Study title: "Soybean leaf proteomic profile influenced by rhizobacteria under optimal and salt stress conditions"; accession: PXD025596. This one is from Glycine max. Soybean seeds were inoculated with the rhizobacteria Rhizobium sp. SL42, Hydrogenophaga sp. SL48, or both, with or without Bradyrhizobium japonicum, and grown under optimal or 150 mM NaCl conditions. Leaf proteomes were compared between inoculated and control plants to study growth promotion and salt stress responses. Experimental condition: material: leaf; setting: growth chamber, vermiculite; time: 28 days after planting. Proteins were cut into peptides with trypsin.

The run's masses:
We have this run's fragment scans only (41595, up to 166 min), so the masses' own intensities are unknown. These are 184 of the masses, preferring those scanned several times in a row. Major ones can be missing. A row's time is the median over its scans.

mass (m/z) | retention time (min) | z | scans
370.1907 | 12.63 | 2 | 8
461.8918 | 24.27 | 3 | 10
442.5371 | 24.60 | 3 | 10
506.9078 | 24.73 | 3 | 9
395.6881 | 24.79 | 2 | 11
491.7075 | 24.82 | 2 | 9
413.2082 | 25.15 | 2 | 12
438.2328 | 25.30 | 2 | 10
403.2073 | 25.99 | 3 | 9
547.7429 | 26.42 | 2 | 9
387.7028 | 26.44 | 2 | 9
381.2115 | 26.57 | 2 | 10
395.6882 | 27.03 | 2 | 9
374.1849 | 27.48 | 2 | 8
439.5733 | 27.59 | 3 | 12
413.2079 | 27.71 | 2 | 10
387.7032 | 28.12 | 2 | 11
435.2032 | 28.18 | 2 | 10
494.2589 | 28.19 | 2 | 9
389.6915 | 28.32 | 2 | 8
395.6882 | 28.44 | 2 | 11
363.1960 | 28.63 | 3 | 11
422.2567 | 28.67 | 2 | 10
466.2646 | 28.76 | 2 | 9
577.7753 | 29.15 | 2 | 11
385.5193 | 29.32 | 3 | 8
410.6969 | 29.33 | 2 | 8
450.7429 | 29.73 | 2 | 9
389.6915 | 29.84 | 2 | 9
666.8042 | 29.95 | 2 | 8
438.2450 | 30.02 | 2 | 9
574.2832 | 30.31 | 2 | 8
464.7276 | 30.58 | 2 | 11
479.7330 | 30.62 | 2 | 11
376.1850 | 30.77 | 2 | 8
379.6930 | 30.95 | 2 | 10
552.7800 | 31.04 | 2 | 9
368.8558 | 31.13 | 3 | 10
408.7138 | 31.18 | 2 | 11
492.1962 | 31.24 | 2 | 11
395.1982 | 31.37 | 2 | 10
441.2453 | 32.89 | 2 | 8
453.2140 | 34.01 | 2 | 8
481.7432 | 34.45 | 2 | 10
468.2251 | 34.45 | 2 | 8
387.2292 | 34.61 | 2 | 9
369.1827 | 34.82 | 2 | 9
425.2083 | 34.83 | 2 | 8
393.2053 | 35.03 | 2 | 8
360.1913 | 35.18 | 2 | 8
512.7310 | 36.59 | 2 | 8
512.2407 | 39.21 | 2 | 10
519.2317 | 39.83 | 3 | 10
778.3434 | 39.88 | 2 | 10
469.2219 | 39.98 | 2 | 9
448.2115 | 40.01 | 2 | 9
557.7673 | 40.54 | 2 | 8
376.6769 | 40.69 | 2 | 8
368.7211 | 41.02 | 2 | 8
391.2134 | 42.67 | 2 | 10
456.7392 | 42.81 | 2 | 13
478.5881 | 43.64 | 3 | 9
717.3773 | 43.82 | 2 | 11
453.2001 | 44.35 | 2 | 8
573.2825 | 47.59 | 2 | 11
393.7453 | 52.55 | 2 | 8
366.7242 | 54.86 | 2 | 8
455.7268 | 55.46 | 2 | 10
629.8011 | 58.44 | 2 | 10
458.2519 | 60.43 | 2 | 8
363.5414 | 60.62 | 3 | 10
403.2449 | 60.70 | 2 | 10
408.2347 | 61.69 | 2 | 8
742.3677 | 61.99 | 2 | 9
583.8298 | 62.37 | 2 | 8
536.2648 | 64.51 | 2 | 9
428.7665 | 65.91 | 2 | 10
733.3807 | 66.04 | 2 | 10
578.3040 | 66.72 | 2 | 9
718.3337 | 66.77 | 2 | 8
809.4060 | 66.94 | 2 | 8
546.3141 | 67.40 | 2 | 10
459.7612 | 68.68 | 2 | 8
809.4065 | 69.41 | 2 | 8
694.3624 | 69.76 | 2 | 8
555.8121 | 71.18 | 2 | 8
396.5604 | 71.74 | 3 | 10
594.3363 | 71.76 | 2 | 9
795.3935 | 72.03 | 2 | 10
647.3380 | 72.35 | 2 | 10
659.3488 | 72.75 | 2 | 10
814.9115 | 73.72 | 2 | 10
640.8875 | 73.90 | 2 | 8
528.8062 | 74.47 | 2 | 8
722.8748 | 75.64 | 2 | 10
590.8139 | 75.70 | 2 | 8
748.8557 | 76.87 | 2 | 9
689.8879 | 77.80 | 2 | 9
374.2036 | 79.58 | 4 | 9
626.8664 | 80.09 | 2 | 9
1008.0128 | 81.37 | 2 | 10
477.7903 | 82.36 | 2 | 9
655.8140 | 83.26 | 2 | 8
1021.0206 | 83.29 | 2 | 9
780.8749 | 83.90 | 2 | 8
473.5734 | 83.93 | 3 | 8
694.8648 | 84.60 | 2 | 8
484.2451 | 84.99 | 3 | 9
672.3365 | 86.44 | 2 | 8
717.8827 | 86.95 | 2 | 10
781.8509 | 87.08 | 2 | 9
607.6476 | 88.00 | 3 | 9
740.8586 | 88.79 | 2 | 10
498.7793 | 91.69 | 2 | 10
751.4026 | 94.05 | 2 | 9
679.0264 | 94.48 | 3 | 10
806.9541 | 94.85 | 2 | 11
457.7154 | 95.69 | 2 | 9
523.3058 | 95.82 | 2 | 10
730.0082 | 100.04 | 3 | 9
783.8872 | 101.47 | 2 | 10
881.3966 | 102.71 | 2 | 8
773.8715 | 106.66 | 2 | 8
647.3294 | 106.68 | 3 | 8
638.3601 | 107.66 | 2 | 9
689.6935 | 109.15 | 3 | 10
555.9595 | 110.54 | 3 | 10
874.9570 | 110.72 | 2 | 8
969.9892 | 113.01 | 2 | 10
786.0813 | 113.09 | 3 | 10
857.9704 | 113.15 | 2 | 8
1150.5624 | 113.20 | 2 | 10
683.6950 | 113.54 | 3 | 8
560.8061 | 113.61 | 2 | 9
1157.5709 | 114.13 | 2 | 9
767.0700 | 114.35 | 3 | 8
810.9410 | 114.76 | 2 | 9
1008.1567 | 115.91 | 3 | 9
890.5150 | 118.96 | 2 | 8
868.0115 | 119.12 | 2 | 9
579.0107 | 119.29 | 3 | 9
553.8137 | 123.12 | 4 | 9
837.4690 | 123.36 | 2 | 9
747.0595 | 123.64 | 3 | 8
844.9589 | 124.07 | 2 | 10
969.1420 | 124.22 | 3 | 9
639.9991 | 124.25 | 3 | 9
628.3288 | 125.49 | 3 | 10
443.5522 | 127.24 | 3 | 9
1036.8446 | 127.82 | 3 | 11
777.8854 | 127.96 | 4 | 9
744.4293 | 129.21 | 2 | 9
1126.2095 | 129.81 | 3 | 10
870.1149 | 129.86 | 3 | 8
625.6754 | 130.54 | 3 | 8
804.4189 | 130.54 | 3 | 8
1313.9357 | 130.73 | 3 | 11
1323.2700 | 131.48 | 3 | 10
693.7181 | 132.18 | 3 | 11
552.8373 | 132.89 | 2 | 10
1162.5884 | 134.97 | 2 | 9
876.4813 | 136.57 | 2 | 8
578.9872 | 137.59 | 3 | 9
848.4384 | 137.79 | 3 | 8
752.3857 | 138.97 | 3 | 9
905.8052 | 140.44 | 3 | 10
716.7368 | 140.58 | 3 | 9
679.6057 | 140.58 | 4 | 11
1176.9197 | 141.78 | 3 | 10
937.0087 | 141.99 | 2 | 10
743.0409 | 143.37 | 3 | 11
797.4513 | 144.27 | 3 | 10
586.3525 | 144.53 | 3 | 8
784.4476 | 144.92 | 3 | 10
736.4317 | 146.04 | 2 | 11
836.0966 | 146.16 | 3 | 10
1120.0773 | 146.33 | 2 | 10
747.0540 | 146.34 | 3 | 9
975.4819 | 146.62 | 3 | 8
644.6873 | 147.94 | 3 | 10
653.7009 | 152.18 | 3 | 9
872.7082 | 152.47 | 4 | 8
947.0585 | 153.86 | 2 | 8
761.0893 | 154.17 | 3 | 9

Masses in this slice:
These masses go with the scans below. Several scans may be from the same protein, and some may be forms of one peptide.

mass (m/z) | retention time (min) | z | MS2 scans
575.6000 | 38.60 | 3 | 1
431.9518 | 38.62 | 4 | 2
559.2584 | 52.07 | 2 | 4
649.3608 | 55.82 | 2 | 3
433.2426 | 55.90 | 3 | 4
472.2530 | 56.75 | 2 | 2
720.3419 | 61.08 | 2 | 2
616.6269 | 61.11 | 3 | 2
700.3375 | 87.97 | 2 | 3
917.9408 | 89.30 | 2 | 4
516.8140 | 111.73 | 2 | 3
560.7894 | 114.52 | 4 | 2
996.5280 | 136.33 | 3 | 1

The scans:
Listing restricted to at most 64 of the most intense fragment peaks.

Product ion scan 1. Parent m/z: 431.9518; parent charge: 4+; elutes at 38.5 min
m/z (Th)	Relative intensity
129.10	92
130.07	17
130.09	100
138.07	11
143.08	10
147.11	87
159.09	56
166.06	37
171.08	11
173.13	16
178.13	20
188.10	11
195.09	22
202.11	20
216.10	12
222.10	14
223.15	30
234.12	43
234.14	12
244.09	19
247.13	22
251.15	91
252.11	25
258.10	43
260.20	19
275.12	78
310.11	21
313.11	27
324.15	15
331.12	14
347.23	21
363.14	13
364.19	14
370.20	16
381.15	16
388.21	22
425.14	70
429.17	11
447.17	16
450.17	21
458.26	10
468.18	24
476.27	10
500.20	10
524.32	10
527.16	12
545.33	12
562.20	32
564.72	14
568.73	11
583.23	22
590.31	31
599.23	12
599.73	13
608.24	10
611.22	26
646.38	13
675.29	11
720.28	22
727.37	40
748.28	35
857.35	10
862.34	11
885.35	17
Fragment annotation: 129.10 y1-H2O, 130.09 y1-NH3, 147.11 y1, 159.09 imm(W), 223.15 a2, 251.15 b2, 260.20 y2, 310.11 HGD internal, 313.11 NES-H2O internal, 331.12 NES internal, 347.23 y3, 363.14 HNE-H2O internal, 364.19 y6²⁺, 370.20 b3-H2O, 381.15 HNE internal, 388.21 b3, 425.14 HGDD internal, 447.17 HHGD internal, 458.26 y4-H2O, 468.18 HNES internal, 476.27 y4, 590.31 y5, 675.29 b6, 727.37 y6
Rank 1: LHHGDDWHHNESIK
ID confidence: secure, 99%
Protein: Bet v I/Major latex protein domain-containing protein (LOC100500325, C6T1D7)

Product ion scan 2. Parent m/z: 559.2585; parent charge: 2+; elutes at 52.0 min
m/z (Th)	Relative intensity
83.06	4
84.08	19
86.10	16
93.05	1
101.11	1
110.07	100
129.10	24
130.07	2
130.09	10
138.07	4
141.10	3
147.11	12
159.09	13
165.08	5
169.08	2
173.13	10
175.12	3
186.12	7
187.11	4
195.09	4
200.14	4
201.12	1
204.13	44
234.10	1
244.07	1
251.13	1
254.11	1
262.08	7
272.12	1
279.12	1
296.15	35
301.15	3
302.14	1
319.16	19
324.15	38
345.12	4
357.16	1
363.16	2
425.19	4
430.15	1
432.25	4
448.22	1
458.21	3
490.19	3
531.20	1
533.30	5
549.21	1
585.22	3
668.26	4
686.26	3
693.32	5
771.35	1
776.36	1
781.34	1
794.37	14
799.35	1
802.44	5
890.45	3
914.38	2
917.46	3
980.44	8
Fragment annotation: 84.08 imm(K-NH3), 86.10 imm(L/I), 101.11 imm(K), 110.07 imm(H), 129.10 y1-H2O, 130.09 y1-NH3, 147.11 y1, 159.09 imm(W), 186.12 y2-H2O, 187.11 y2-NH3, 204.13 y2, 244.07 TC[Carbamidomethyl]-H2O internal, 262.08 TC[Carbamidomethyl] internal, 296.15 a2, 301.15 y3-H2O, 302.14 y3-NH3, 319.16 y3, 324.15 b2, 425.19 b3, 432.25 y4, 490.19 C[Carbamidomethyl]TID internal, 533.30 y5, 549.21 WTC[Carbamidomethyl]T internal, 585.22 b4, 668.26 b5-H2O, 686.26 b5, 693.32 y6, 776.36 y7-H2O, 781.34 b6-H2O, 794.37 y7, 799.35 b6, 914.38 b7, 980.44 y8
Rank 1: HWTC[Carbamidomethyl]TIDGK
ID confidence: secure, 99%
Protein: Bet v I/Major latex protein domain-containing protein (LOC100500325, C6T1D7)

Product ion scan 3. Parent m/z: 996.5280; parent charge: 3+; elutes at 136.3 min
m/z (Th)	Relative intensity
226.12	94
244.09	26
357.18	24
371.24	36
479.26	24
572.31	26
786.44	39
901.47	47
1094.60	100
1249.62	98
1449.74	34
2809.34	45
Fragment annotation: 244.09 b2, 357.18 b3, 371.24 y3, 572.31 y5, 786.44 y7, 901.47 y8, 1094.60 b9, 1249.62 y11, 1449.74 y13
Rank 1: NELIQFHVLPTFVSISNFDTLSNPVR
ID confidence: probable, 90%
Protein: FAS1 domain-containing protein (LOC100500034, C6SZJ5)

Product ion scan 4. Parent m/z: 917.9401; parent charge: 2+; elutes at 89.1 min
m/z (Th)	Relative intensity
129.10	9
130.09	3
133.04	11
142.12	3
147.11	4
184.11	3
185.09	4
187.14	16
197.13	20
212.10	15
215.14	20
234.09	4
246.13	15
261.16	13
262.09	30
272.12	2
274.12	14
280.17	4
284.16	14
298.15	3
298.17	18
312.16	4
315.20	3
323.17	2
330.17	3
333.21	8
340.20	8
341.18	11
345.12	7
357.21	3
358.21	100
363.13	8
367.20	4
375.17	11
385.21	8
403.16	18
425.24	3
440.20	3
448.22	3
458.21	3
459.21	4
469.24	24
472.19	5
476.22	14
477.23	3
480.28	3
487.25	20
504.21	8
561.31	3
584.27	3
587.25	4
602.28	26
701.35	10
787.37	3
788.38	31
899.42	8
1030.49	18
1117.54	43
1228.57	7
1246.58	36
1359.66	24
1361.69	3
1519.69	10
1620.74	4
Fragment annotation: 129.10 y1-H2O, 130.09 y1-NH3, 133.04 imm(C(cam)), 147.11 y1, 184.11 PN-CO internal, 187.14 a2, 197.13 b2-H2O, 212.10 PN internal, 215.14 b2, 234.09 TC[Carbamidomethyl]-CO internal, 246.13 C[Carbamidomethyl]L-CO internal, 261.16 y2, 262.09 TC[Carbamidomethyl] internal, 274.12 C[Carbamidomethyl]L internal, 298.17 b3-H2O, 312.16 LES-H2O internal, 330.17 LES internal, 340.20 y3-H2O, 341.18 y3-NH3, 345.12 TTC[Carbamidomethyl]-H2O internal, 358.21 y3, 363.13 TTC[Carbamidomethyl] internal, 375.17 TC[Carbamidomethyl]L internal, 403.16 C[Carbamidomethyl]LE internal, 448.22 a4, 458.21 b4-H2O, 459.21 ESIE internal, 469.24 y4-H2O, 476.22 b4, 487.25 y4, 504.21 TC[Carbamidomethyl]LE internal, 584.27 y5-H2O, 602.28 y5, 701.35 y6, 787.37 b7-H2O, 788.38 y7, 899.42 y8-H2O, 1030.49 y9, 1117.54 y10, 1228.57 y11-H2O, 1246.58 y11, 1359.66 y12, 1519.69 y13, 1620.74 y14
Rank 1: ITTC[Carbamidomethyl]LESIESVDEPNK
ID confidence: secure, 99%
Protein: Bet v I/Major latex protein domain-containing protein (LOC100500325, C6T1D7)

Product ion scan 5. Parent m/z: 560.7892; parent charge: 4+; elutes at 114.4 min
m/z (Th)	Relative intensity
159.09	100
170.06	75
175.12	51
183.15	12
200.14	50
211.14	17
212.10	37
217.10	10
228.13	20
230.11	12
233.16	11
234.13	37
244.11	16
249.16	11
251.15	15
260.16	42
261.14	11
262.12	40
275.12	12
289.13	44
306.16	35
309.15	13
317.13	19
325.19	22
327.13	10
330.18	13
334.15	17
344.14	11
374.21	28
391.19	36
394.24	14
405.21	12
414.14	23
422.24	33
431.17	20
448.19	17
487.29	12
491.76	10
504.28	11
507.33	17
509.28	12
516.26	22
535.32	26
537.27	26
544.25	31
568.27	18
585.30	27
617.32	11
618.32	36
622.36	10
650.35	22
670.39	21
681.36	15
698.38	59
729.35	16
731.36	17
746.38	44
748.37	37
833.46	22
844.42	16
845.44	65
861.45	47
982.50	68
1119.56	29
Fragment annotation: 159.09 imm(W), 175.12 y1, 306.16 a2, 334.15 b2, 391.19 y3, 431.17 b3-NH3, 448.19 b3, 491.76 y8²⁺, 504.28 y4, 544.25 b4-NH3, 617.32 b15³⁺, 618.32 y5, 729.35 y6-NH3, 746.38 y6, 845.44 y7, 982.50 y8, 1119.56 y9
Rank 1: WFNLFATQLHHVQNLTDR
ID confidence: secure, 99%
Protein: Bet v I/Major latex protein domain-containing protein (LOC100500325, C6T1D7)
Another precursor seems to contribute: LPNPLYYIQ [z=2] - 211.14 b2, 260.16 y2, 325.19 b3, 422.24 b4, 535.32 b5, 698.38 b6, 861.45 b7

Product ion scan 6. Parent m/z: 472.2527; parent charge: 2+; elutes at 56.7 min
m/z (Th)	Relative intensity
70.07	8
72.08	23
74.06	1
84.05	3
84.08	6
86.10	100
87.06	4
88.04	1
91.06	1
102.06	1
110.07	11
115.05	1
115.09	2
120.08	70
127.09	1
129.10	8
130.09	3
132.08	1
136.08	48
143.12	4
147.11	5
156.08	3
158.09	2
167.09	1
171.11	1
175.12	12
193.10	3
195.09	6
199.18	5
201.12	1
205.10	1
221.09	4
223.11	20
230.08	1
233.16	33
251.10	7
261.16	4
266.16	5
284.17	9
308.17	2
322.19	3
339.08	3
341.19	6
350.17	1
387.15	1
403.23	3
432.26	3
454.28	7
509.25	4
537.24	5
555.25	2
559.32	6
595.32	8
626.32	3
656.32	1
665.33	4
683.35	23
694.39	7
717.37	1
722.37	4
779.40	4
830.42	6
Fragment annotation: 84.08 imm(K-NH3), 86.10 imm(L/I), 87.06 GG-CO internal, 88.04 imm(D), 110.07 imm(H), 115.05 GG internal, 120.08 imm(F), 129.10 y1-H2O, 130.09 y1-NH3, 143.12 IG-CO internal, 147.11 y1, 167.09 GH-CO internal, 171.11 IG internal, 195.09 GH internal, 205.10 FG internal, 230.08 GGD internal, 233.16 a2, 261.16 b2, 266.16 y2-H2O, 284.17 y2, 308.17 IGH internal, 341.19 y3, 454.28 y4, 626.32 y6, 665.33 y7-H2O, 683.35 y7, 830.42 y8
Rank 1: LFGGDIGHK
ID confidence: secure, 99%
Protein: Bet v I/Major latex protein domain-containing protein (LOC100500325, C6T1D7)

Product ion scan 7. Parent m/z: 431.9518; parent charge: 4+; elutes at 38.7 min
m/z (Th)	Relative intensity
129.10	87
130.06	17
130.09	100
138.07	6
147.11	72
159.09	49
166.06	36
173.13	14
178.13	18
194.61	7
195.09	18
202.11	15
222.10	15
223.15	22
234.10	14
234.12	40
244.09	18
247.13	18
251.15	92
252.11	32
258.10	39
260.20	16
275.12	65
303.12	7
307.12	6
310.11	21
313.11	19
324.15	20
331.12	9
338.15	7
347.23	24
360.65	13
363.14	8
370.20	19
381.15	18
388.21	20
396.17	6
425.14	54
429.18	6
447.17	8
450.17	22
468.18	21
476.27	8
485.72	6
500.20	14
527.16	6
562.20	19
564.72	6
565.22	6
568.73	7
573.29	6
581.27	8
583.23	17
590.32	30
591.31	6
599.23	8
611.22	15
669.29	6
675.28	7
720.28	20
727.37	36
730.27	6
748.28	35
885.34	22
The same precursor as scan 1 and at about the same time. Shared peaks include that scan's b3, b6, y1, y2, y3, y4, y5 and y6.
Fragment annotation: 129.10 y1-H2O, 130.09 y1-NH3, 147.11 y1, 159.09 imm(W), 194.61 b3²⁺, 223.15 a2, 251.15 b2, 260.20 y2, 310.11 HGD internal, 313.11 NES-H2O internal, 331.12 NES internal, 338.15 b6²⁺, 347.23 y3, 363.14 HNE-H2O internal, 370.20 b3-H2O, 381.15 HNE internal, 388.21 b3, 425.14 HGDD internal, 447.17 HHGD internal, 468.18 HNES internal, 476.27 y4, 573.29 y5-NH3, 590.32 y5, 669.29 y11²⁺, 675.28 b6, 727.37 y6
Rank 1: LHHGDDWHHNESIK
ID confidence: secure, 99%
Protein: Bet v I/Major latex protein domain-containing protein (LOC100500325, C6T1D7)

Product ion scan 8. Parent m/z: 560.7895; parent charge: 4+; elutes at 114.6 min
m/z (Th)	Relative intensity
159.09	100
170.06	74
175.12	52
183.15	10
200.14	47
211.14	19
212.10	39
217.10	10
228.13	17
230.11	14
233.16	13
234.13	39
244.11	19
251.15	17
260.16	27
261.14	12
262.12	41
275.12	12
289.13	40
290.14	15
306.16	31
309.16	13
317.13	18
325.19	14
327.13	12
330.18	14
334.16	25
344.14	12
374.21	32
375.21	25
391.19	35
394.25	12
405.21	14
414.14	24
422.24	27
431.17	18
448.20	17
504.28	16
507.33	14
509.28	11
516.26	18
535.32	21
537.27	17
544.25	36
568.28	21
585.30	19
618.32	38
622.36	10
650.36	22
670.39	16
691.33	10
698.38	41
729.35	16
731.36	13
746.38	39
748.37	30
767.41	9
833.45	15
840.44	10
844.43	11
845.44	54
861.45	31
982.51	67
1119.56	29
The same precursor as scan 5 and at about the same time. Recurring here: scan 5's y1, y3, y4, y5, y6, y7, y8 and y9.
Fragment annotation: 159.09 imm(W), 175.12 y1, 306.16 a2, 334.16 b2, 375.21 FNL internal, 391.19 y3, 431.17 b3-NH3, 448.20 b3, 504.28 y4, 544.25 b4-NH3, 618.32 y5, 691.33 b5-NH3, 729.35 y6-NH3, 746.38 y6, 840.44 y14²⁺, 845.44 y7, 982.51 y8, 1119.56 y9
Rank 1: WFNLFATQLHHVQNLTDR
ID confidence: secure, 99%
Protein: Bet v I/Major latex protein domain-containing protein (LOC100500325, C6T1D7)
Another precursor seems to contribute: LPNPLYYIQ [z=2] - 211.14 b2, 260.16 y2, 325.19 b3, 422.24 b4, 535.32 b5, 698.38 b6, 861.45 b7

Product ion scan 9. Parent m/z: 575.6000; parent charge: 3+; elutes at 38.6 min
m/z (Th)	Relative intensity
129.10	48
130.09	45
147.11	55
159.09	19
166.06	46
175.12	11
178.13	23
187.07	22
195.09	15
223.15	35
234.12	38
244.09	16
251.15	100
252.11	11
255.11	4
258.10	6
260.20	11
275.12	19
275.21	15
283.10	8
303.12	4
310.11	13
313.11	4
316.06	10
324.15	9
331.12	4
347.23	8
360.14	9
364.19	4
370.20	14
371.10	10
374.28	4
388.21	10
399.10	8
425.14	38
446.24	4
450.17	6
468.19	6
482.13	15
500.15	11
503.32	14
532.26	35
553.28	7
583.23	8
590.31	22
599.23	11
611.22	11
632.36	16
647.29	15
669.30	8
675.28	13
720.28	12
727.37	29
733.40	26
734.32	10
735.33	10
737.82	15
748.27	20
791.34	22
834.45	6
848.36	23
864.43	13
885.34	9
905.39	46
Same neutral mass as scan 1, at another charge and at about the same time. Recurring here: that scan's b3, b6, y1, y2, y3, y5, y6 and y6²⁺.
Fragment annotation: 129.10 y1-H2O, 130.09 y1-NH3, 147.11 y1, 159.09 imm(W), 223.15 a2, 251.15 b2, 260.20 y2, 310.11 HGD internal, 313.11 NES-H2O internal, 331.12 NES internal, 347.23 y3, 364.19 y6²⁺, 370.20 b3-H2O, 388.21 b3, 425.14 HGDD internal, 590.31 y5, 647.29 a6, 669.30 y11²⁺, 675.28 b6, 727.37 y6, 737.82 y12²⁺, 864.43 y7
Rank 1: LHHGDDWHHNESIK
ID confidence: secure, 99%
Protein: Bet v I/Major latex protein domain-containing protein (LOC100500325, C6T1D7)

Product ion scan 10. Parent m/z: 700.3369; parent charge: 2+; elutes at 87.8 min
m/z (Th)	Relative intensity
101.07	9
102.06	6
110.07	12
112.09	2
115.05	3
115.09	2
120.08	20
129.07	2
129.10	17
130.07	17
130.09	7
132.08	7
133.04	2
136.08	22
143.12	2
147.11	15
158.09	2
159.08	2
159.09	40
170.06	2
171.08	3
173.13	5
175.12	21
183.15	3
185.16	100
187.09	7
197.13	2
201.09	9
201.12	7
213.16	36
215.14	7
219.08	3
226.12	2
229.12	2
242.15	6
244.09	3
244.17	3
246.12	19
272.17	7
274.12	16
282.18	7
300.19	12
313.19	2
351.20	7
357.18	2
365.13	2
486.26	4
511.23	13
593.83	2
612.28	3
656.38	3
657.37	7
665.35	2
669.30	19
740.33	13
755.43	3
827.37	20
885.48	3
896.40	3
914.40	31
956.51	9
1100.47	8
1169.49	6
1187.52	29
Fragment annotation: 101.07 AG-CO internal, 120.08 imm(F), 129.07 AG internal, 129.10 y1-H2O, 130.09 y1-NH3, 133.04 imm(C(cam)), 147.11 y1, 159.08 SA internal, 159.09 imm(W), 173.13 IS-CO internal, 185.16 a2, 201.12 IS internal, 213.16 b2, 246.12 SW-CO internal, 274.12 SW internal, 282.18 b3-H2O, 300.19 b3, 351.20 y3, 365.13 C[Carbamidomethyl]GF internal, 486.26 b4, 511.23 y4, 612.28 y5, 669.30 y6, 740.33 y7, 827.37 y8, 896.40 y9-H2O, 914.40 y9, 1100.47 y10, 1169.49 y11-H2O, 1187.52 y11
Rank 1: VISWSSAGTC[Carbamidomethyl]GFK
ID confidence: secure, 99%
Protein: Small ribosomal subunit protein uS11c (rps11, Q2PMQ2)

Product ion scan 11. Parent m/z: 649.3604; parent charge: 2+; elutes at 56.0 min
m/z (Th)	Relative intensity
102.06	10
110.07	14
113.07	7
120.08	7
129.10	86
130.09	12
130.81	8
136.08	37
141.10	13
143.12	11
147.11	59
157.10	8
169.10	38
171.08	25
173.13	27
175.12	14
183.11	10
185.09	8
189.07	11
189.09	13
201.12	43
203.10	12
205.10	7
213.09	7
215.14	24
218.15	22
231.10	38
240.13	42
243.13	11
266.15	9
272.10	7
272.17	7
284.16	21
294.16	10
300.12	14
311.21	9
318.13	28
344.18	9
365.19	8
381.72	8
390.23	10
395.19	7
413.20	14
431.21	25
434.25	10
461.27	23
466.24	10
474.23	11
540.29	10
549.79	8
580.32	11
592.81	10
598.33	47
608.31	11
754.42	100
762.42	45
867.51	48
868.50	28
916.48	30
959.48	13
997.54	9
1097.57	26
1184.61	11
Fragment annotation: 102.06 imm(E), 110.07 imm(H), 129.10 y1-H2O, 130.09 y1-NH3, 147.11 y1, 157.10 GV internal, 171.08 ST-H2O internal, 173.13 a2, 183.11 b2-H2O, 189.09 ST internal, 201.12 b2, 203.10 TE-CO internal, 213.09 TE-H2O internal, 215.14 EI-CO internal, 218.15 y2, 231.10 TE internal, 243.13 EI internal, 284.16 b3-H2O, 294.16 GVH internal, 300.12 STE-H2O internal, 318.13 STE internal, 344.18 TEI internal, 365.19 GVHA internal, 390.23 y4, 413.20 b4-H2O, 431.21 b4, 434.25 y9²⁺, 461.27 y5, 540.29 y11-H2O²⁺, 580.32 y6-H2O, 592.81 y12²⁺, 598.33 y6, 754.42 y8, 867.51 y9, 1184.61 y12
Rank 1: ISTEIGVHATAAK
ID confidence: secure, 99%
Protein: Bet v I/Major latex protein domain-containing protein (LOC100500325, C6T1D7)

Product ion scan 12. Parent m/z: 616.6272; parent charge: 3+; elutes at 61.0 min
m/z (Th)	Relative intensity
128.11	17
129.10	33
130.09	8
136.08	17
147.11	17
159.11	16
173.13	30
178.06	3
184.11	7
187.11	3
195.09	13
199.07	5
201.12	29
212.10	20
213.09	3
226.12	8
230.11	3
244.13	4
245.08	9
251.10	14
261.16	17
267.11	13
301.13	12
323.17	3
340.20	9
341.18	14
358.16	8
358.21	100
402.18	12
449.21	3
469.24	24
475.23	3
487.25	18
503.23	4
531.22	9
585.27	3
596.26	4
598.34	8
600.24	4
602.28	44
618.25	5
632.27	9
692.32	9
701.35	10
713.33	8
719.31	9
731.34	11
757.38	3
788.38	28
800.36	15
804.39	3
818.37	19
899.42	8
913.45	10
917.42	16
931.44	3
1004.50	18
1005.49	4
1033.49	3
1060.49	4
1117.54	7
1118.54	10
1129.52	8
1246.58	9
Fragment annotation: 129.10 y1-H2O, 130.09 y1-NH3, 136.08 imm(Y), 147.11 y1, 159.11 SV-CO internal, 173.13 a2, 184.11 PN-CO internal, 187.11 SV internal, 201.12 b2, 212.10 PN internal, 244.13 y4²⁺, 245.08 DE internal, 261.16 y2, 267.11 HE internal, 301.13 YH internal, 340.20 y3-H2O, 341.18 y3-NH3, 358.21 y3, 402.18 TYH internal, 469.24 y4-H2O, 487.25 y4, 503.23 TTYH internal, 531.22 TYHE internal, 602.28 y5, 692.32 y12²⁺, 701.35 y6, 713.33 b6-H2O, 731.34 b6, 788.38 y7, 800.36 b7-H2O, 818.37 b7, 899.42 y8-H2O, 913.45 b8-H2O, 917.42 y8, 931.44 b8, 1060.49 b9, 1117.54 y10, 1118.54 y10 iso1, 1129.52 b10-H2O
Rank 1: VTTYHESIESVDEPNK
ID confidence: secure, 99%
Protein: a variant or close relative of Bet v I/Major latex protein domain-containing protein (LOC100500325, C6T1D7)

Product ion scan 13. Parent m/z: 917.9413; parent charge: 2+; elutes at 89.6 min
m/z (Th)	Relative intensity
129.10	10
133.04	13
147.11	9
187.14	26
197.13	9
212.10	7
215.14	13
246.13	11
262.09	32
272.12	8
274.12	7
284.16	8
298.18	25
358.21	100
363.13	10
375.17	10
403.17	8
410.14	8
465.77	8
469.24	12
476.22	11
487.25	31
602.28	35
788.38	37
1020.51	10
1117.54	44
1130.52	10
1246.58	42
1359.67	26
Same precursor as scan 4. Recurring here: that scan's y1, y3, y4, y5, y7, y10, y11 and y12.
Fragment annotation: 129.10 y1-H2O, 133.04 imm(C(cam)), 147.11 y1, 187.14 a2, 197.13 b2-H2O, 212.10 PN internal, 215.14 b2, 246.13 C[Carbamidomethyl]L-CO internal, 262.09 TC[Carbamidomethyl] internal, 274.12 C[Carbamidomethyl]L internal, 298.18 b3-H2O, 358.21 y3, 363.13 TTC[Carbamidomethyl] internal, 375.17 TC[Carbamidomethyl]L internal, 403.17 C[Carbamidomethyl]LE internal, 469.24 y4-H2O, 476.22 b4, 487.25 y4, 602.28 y5, 788.38 y7, 1117.54 y10, 1246.58 y11, 1359.67 y12
Rank 1: ITTC[Carbamidomethyl]LESIESVDEPNK
ID confidence: secure, 99%
Protein: Bet v I/Major latex protein domain-containing protein (LOC100500325, C6T1D7)

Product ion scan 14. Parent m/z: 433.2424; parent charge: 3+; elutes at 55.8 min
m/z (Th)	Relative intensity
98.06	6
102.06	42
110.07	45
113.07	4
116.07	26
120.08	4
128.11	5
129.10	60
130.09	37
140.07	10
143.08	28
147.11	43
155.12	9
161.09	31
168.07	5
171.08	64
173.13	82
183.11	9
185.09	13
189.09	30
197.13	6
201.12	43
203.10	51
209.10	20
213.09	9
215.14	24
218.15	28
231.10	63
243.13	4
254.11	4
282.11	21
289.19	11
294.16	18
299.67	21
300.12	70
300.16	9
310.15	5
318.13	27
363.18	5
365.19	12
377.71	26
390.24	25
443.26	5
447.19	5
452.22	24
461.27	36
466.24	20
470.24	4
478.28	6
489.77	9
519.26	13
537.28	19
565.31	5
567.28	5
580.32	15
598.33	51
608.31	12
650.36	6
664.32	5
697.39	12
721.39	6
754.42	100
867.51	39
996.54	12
Same neutral mass as scan 11, in a different charge state and at about the same time. Shared peaks include scan 11's b2, y1, y2, y4, y5, y6, y8 and y9.
Fragment annotation: 102.06 imm(E), 110.07 imm(H), 129.10 y1-H2O, 130.09 y1-NH3, 143.08 AA internal, 147.11 y1, 161.09 ST-CO internal, 171.08 ST-H2O internal, 173.13 a2, 183.11 b2-H2O, 189.09 ST internal, 201.12 b2, 203.10 TE-CO internal, 209.10 HA internal, 213.09 TE-H2O internal, 215.14 EI-CO internal, 218.15 y2, 231.10 TE internal, 243.13 EI internal, 289.19 y3, 294.16 GVH internal, 299.67 y6²⁺, 300.12 STE-H2O internal, 300.16 EIG internal, 310.15 HAT internal, 318.13 STE internal, 365.19 GVHA internal, 377.71 y8²⁺, 390.24 y4, 443.26 y5-H2O, 461.27 y5, 489.77 y10-H2O²⁺, 580.32 y6-H2O, 598.33 y6, 697.39 y7, 754.42 y8, 867.51 y9, 996.54 y10
Rank 1: ISTEIGVHATAAK
ID confidence: secure, 99%
Protein: Bet v I/Major latex protein domain-containing protein (LOC100500325, C6T1D7)

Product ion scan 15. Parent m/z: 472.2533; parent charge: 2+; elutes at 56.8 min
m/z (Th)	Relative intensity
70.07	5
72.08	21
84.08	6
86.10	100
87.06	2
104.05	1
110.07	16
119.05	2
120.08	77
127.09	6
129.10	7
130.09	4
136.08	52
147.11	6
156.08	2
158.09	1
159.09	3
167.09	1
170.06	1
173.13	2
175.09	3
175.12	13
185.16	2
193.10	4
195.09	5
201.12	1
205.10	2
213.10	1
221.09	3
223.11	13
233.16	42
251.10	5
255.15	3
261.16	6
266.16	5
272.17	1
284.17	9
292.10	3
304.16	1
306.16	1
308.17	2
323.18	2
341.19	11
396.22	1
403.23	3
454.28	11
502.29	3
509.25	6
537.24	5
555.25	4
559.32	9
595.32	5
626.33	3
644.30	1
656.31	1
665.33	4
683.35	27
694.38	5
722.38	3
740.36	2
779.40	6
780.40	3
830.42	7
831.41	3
The same precursor as scan 6 and at about the same time. Recurring here: that scan's b2, y1, y2, y3, y4, y6, y7 and y8.
Fragment annotation: 84.08 imm(K-NH3), 86.10 imm(L/I), 110.07 imm(H), 120.08 imm(F), 129.10 y1-H2O, 130.09 y1-NH3, 147.11 y1, 167.09 GH-CO internal, 195.09 GH internal, 205.10 FG internal, 233.16 a2, 261.16 b2, 266.16 y2-H2O, 284.17 y2, 308.17 IGH internal, 323.18 y3-H2O, 341.19 y3, 454.28 y4, 626.33 y6, 665.33 y7-H2O, 683.35 y7, 830.42 y8
Rank 1: LFGGDIGHK
ID confidence: secure, 99%
Protein: Bet v I/Major latex protein domain-containing protein (LOC100500325, C6T1D7)

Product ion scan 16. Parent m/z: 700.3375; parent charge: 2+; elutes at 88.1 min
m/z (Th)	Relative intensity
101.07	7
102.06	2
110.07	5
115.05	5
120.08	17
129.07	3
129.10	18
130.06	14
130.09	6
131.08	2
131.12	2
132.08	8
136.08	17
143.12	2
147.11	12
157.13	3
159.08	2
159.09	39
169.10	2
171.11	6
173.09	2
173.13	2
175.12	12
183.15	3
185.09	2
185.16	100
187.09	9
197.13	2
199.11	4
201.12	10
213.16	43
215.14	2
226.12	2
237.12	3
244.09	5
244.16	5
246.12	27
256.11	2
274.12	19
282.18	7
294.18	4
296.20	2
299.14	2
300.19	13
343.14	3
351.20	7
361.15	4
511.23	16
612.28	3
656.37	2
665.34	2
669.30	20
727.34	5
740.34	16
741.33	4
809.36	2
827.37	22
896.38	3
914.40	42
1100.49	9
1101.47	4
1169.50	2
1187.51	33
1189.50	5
The same precursor as scan 10 and at about the same time. Shared peaks include scan 10's y3, y4, y5, y6, y7, y8, y9 and y11.
Fragment annotation: 101.07 AG-CO internal, 120.08 imm(F), 129.07 AG internal, 129.10 y1-H2O, 130.09 y1-NH3, 131.08 SA-CO internal, 147.11 y1, 159.08 SA internal, 159.09 imm(W), 173.13 IS-CO internal, 185.16 a2, 201.12 IS internal, 213.16 b2, 246.12 SW-CO internal, 256.11 SW-H2O internal, 274.12 SW internal, 282.18 b3-H2O, 294.18 y2, 300.19 b3, 343.14 SWS-H2O internal, 351.20 y3, 361.15 SWS internal, 511.23 y4, 612.28 y5, 669.30 y6, 740.34 y7, 809.36 y8-H2O, 827.37 y8, 914.40 y9, 1169.50 y11-H2O, 1187.51 y11
Rank 1: VISWSSAGTC[Carbamidomethyl]GFK
ID confidence: secure, 99%
Protein: Small ribosomal subunit protein uS11c (rps11, Q2PMQ2)

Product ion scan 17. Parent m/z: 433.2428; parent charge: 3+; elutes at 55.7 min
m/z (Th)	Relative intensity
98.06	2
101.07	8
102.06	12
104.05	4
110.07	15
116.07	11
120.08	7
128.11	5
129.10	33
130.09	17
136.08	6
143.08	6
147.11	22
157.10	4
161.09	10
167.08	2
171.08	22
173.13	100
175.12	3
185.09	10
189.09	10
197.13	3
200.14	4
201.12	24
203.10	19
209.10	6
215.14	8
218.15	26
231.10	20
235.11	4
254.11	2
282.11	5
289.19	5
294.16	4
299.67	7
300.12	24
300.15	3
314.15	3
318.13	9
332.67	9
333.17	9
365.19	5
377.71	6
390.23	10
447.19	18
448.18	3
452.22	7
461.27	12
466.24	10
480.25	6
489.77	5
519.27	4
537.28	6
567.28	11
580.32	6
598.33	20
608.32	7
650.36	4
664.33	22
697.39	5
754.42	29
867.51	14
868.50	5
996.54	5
Same neutral mass as scan 11, at another charge and at about the same time. The peaks in common include that scan's b2, y1, y2, y4, y5, y6, y8 and y9.
Fragment annotation: 102.06 imm(E), 110.07 imm(H), 129.10 y1-H2O, 130.09 y1-NH3, 143.08 AA internal, 147.11 y1, 157.10 GV internal, 161.09 ST-CO internal, 171.08 ST-H2O internal, 173.13 a2, 189.09 ST internal, 200.14 y2-H2O, 201.12 b2, 203.10 TE-CO internal, 209.10 HA internal, 218.15 y2, 231.10 TE internal, 289.19 y3, 294.16 GVH internal, 299.67 y6²⁺, 300.12 STE-H2O internal, 300.15 EIG internal, 318.13 STE internal, 365.19 GVHA internal, 377.71 y8²⁺, 390.23 y4, 461.27 y5, 489.77 y10-H2O²⁺, 580.32 y6-H2O, 598.33 y6, 697.39 y7, 754.42 y8, 867.51 y9, 996.54 y10
Rank 1: ISTEIGVHATAAK
ID confidence: secure, 99%
Protein: Bet v I/Major latex protein domain-containing protein (LOC100500325, C6T1D7)

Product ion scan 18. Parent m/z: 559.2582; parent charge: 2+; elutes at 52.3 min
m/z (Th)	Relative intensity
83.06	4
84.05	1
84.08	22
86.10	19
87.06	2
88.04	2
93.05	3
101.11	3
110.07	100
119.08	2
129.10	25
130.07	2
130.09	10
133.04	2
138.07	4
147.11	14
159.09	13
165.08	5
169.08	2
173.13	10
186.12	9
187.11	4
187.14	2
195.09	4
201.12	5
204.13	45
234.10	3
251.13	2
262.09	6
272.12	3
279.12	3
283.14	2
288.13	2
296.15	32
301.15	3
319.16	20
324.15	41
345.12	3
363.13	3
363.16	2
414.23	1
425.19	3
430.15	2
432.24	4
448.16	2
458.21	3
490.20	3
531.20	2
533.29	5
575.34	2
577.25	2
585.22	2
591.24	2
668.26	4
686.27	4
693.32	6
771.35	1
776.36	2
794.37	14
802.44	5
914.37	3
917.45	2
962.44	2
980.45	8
The same precursor as scan 2 and at about the same time. Shared peaks include scan 2's y1, y2, y3, y4, y5, y6, y7 and y8.
Fragment annotation: 84.08 imm(K-NH3), 86.10 imm(L/I), 88.04 imm(D), 101.11 imm(K), 110.07 imm(H), 129.10 y1-H2O, 130.09 y1-NH3, 133.04 imm(C(cam)), 147.11 y1, 159.09 imm(W), 186.12 y2-H2O, 187.11 y2-NH3, 204.13 y2, 262.09 TC[Carbamidomethyl] internal, 288.13 WT internal, 296.15 a2, 301.15 y3-H2O, 319.16 y3, 324.15 b2, 345.12 TC[Carbamidomethyl]T-H2O internal, 363.13 TC[Carbamidomethyl]T internal, 414.23 y4-H2O, 425.19 b3, 430.15 WTC[Carbamidomethyl]-H2O internal, 432.24 y4, 448.16 WTC[Carbamidomethyl] internal, 490.20 C[Carbamidomethyl]TID internal, 533.29 y5, 585.22 b4, 668.26 b5-H2O, 686.27 b5, 693.32 y6, 776.36 y7-H2O, 794.37 y7, 914.37 b7, 962.44 y8-H2O, 980.45 y8
Rank 1: HWTC[Carbamidomethyl]TIDGK
ID confidence: secure, 99%
Protein: Bet v I/Major latex protein domain-containing protein (LOC100500325, C6T1D7)

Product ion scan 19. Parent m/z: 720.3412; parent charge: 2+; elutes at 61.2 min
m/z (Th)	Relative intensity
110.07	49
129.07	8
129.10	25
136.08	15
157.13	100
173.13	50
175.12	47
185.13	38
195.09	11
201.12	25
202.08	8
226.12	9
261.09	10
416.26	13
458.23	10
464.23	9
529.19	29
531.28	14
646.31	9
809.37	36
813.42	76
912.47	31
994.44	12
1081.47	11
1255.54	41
Fragment annotation: 136.08 imm(Y), 157.13 a2, 173.13 IS-CO internal, 175.12 y1, 185.13 b2, 201.12 IS internal, 202.08 SN internal, 416.26 y3, 531.28 y4, 646.31 y5, 809.37 y6, 994.44 y8, 1081.47 y9, 1255.54 y11
Rank 1: AISSSNAYDDQLR
ID confidence: secure, 99%
Protein: Uncharacterized protein (LOC100811673, A0A0R0JYI2)

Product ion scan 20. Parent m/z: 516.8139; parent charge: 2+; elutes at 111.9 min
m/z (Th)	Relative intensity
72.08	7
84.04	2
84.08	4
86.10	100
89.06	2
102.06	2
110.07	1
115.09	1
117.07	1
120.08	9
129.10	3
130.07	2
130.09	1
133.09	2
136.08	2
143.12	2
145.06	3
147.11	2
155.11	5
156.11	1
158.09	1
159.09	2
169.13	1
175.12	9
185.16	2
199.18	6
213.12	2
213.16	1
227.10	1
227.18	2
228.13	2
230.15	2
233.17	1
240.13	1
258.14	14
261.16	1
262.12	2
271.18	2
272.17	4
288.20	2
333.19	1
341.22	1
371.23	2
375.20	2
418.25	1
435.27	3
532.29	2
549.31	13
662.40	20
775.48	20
Fragment annotation: 86.10 imm(L/I), 117.07 a2, 120.08 imm(F), 145.06 b2, 158.09 y1-NH3, 175.12 y1, 199.18 IL-CO internal, 227.18 IL internal, 228.13 LN internal, 230.15 a3, 233.17 FI-CO internal, 240.13 b3-H2O, 258.14 b3, 261.16 FI internal, 262.12 NF internal, 271.18 y2-NH3, 288.20 y2, 341.22 LLN internal, 371.23 b4, 375.20 LNF internal, 418.25 y3-NH3, 435.27 y3, 532.29 y4-NH3, 549.31 y4, 662.40 y5, 775.48 y6
Rank 1: SGILLNFIR
ID confidence: secure, 99%
Protein: Small ribosomal subunit protein uS11c (rps11, Q2PMQ2)

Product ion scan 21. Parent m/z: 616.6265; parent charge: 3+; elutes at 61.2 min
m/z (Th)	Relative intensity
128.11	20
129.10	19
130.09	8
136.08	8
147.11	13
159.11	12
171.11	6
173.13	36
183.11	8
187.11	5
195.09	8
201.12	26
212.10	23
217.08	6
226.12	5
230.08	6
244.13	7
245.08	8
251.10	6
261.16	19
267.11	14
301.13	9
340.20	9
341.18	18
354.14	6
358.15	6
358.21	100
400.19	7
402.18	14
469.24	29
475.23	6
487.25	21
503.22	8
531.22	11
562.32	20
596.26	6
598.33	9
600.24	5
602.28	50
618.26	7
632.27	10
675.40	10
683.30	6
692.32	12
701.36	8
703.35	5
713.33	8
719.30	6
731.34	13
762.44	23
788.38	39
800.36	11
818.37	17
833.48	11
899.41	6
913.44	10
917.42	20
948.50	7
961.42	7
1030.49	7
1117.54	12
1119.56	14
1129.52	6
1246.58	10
The same precursor as scan 12 and at about the same time. Recurring here: scan 12's y3, y4, y4²⁺, y5, y7, y8, y10 and y12²⁺.
Fragment annotation: 129.10 y1-H2O, 130.09 y1-NH3, 136.08 imm(Y), 147.11 y1, 159.11 SV-CO internal, 173.13 a2, 183.11 b2-H2O, 187.11 SV internal, 201.12 b2, 212.10 PN internal, 217.08 ES internal, 244.13 y4²⁺, 245.08 DE internal, 261.16 y2, 267.11 HE internal, 301.13 YH internal, 340.20 y3-H2O, 341.18 y3-NH3, 354.14 HES internal, 358.21 y3, 402.18 TYH internal, 469.24 y4-H2O, 487.25 y4, 503.22 TTYH internal, 531.22 TYHE internal, 602.28 y5, 692.32 y12²⁺, 713.33 b6-H2O, 731.34 b6, 788.38 y7, 800.36 b7-H2O, 818.37 b7, 899.41 y8-H2O, 913.44 b8-H2O, 917.42 y8, 1117.54 y10, 1129.52 b10-H2O, 1246.58 b11
Rank 1: VTTYHESIESVDEPNK
ID confidence: secure, 99%
Protein: a variant or close relative of Bet v I/Major latex protein domain-containing protein (LOC100500325, C6T1D7)
Another precursor seems to contribute: LGNDASISQSIK [z=2] - 171.11 b2, 562.32 y5, 675.40 y6, 762.44 y7, 948.50 y9, 1119.56 y11

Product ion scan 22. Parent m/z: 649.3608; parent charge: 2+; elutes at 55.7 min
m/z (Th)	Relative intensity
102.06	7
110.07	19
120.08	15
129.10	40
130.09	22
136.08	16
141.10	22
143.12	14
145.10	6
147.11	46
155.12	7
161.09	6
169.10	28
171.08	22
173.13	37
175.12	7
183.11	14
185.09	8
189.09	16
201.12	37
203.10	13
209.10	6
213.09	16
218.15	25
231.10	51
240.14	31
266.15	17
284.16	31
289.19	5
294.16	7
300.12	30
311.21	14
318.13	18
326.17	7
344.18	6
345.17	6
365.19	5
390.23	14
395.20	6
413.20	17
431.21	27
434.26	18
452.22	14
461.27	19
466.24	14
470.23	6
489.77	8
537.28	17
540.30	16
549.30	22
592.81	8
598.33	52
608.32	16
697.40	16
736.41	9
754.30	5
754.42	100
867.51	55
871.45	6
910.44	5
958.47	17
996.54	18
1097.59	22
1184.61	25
Same neutral mass as scan 17, in a different charge state and at about the same time. Recurring here: that scan's y3, y4, y5, y6, y7, y8, y9 and y10.
Fragment annotation: 102.06 imm(E), 110.07 imm(H), 129.10 y1-H2O, 130.09 y1-NH3, 147.11 y1, 161.09 ST-CO internal, 171.08 ST-H2O internal, 173.13 a2, 183.11 b2-H2O, 189.09 ST internal, 201.12 b2, 203.10 TE-CO internal, 209.10 HA internal, 213.09 TE-H2O internal, 218.15 y2, 231.10 TE internal, 284.16 b3-H2O, 289.19 y3, 294.16 GVH internal, 300.12 STE-H2O internal, 318.13 STE internal, 326.17 TEI-H2O internal, 344.18 TEI internal, 365.19 GVHA internal, 390.23 y4, 413.20 b4-H2O, 431.21 b4, 434.26 y9²⁺, 461.27 y5, 489.77 y10-H2O²⁺, 540.30 y11-H2O²⁺, 549.30 y11²⁺, 592.81 y12²⁺, 598.33 y6, 697.40 y7, 736.41 y8-H2O, 754.42 y8, 867.51 y9, 996.54 y10, 1097.59 y11
Rank 1: ISTEIGVHATAAK
ID confidence: secure, 99%
Protein: Bet v I/Major latex protein domain-containing protein (LOC100500325, C6T1D7)

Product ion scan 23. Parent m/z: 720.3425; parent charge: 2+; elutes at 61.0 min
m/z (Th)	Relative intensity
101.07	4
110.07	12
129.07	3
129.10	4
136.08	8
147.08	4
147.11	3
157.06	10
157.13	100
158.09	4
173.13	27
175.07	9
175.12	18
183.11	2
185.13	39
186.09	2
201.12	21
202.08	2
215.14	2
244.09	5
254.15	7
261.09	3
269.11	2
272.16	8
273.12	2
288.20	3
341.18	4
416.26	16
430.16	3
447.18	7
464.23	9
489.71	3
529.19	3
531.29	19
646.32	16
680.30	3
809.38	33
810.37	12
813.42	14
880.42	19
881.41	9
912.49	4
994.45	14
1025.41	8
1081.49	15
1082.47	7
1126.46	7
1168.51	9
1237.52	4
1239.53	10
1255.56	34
The same precursor as scan 19 and at about the same time. The peaks in common include scan 19's y1, y3, y4, y5, y6, y8, y9 and y11.
Fragment annotation: 101.07 imm(Q), 136.08 imm(Y), 147.08 SS-CO internal, 157.06 SS-H2O internal, 157.13 a2, 158.09 y1-NH3, 173.13 IS-CO internal, 175.07 SS internal, 175.12 y1, 183.11 IS-H2O internal, 185.13 b2, 186.09 NA internal, 201.12 IS internal, 202.08 SN internal, 244.09 DQ internal, 254.15 b3-H2O, 272.16 b3, 273.12 SNA internal, 288.20 y2, 341.18 b4-H2O, 416.26 y3, 531.29 y4, 646.32 y5, 809.38 y6, 880.42 y7, 994.45 y8, 1081.49 y9, 1255.56 y11
Rank 1: AISSSNAYDDQLR
ID confidence: secure, 99%
Protein: Uncharacterized protein (LOC100811673, A0A0R0JYI2)

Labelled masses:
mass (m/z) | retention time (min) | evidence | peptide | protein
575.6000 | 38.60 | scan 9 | LHHGDDWHHNESIK | Bet v I/Major latex protein domain-containing protein (C6T1D7)
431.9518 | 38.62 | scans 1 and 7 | LHHGDDWHHNESIK | Bet v I/Major latex protein domain-containing protein (C6T1D7)
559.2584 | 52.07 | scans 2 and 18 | HWTC[Carbamidomethyl]TIDGK | Bet v I/Major latex protein domain-containing protein (C6T1D7)
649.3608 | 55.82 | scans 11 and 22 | ISTEIGVHATAAK | Bet v I/Major latex protein domain-containing protein (C6T1D7)
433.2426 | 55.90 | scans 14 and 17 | ISTEIGVHATAAK | Bet v I/Major latex protein domain-containing protein (C6T1D7)
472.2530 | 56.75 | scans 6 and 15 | LFGGDIGHK | Bet v I/Major latex protein domain-containing protein (C6T1D7)
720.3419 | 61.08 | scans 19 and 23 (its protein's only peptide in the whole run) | AISSSNAYDDQLR | Uncharacterized protein (A0A0R0JYI2) (rests on one peptide)
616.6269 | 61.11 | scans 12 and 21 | VTTYHESIESVDEPNK | a variant or close relative of Bet v I/Major latex protein domain-containing protein (C6T1D7)
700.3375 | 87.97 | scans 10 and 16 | VISWSSAGTC[Carbamidomethyl]GFK | rps11
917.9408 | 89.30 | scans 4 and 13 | ITTC[Carbamidomethyl]LESIESVDEPNK | Bet v I/Major latex protein domain-containing protein (C6T1D7)
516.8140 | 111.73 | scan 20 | SGILLNFIR | rps11
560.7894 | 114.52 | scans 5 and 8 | WFNLFATQLHHVQNLTDR | Bet v I/Major latex protein domain-containing protein (C6T1D7)
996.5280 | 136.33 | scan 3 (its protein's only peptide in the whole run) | NELIQFHVLPTFVSISNFDTLSNPVR | FAS1 domain-containing protein (C6SZJ5) (rests on one peptide)

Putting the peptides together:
- Scans 1, 2, 4, 5, 6, 7, 8, 9, 11, 12, 13, 14, 15, 17, 18, 21 and 22: 7 peptides of Bet v I/Major latex protein domain-containing protein (LOC100500325, C6T1D7) or of its close relatives.
- Scans 10, 16 and 20: 2 peptides of Small ribosomal subunit protein uS11c (rps11, Q2PMQ2). These scans cover residues 50-62 and 112-120 of its 138 residues.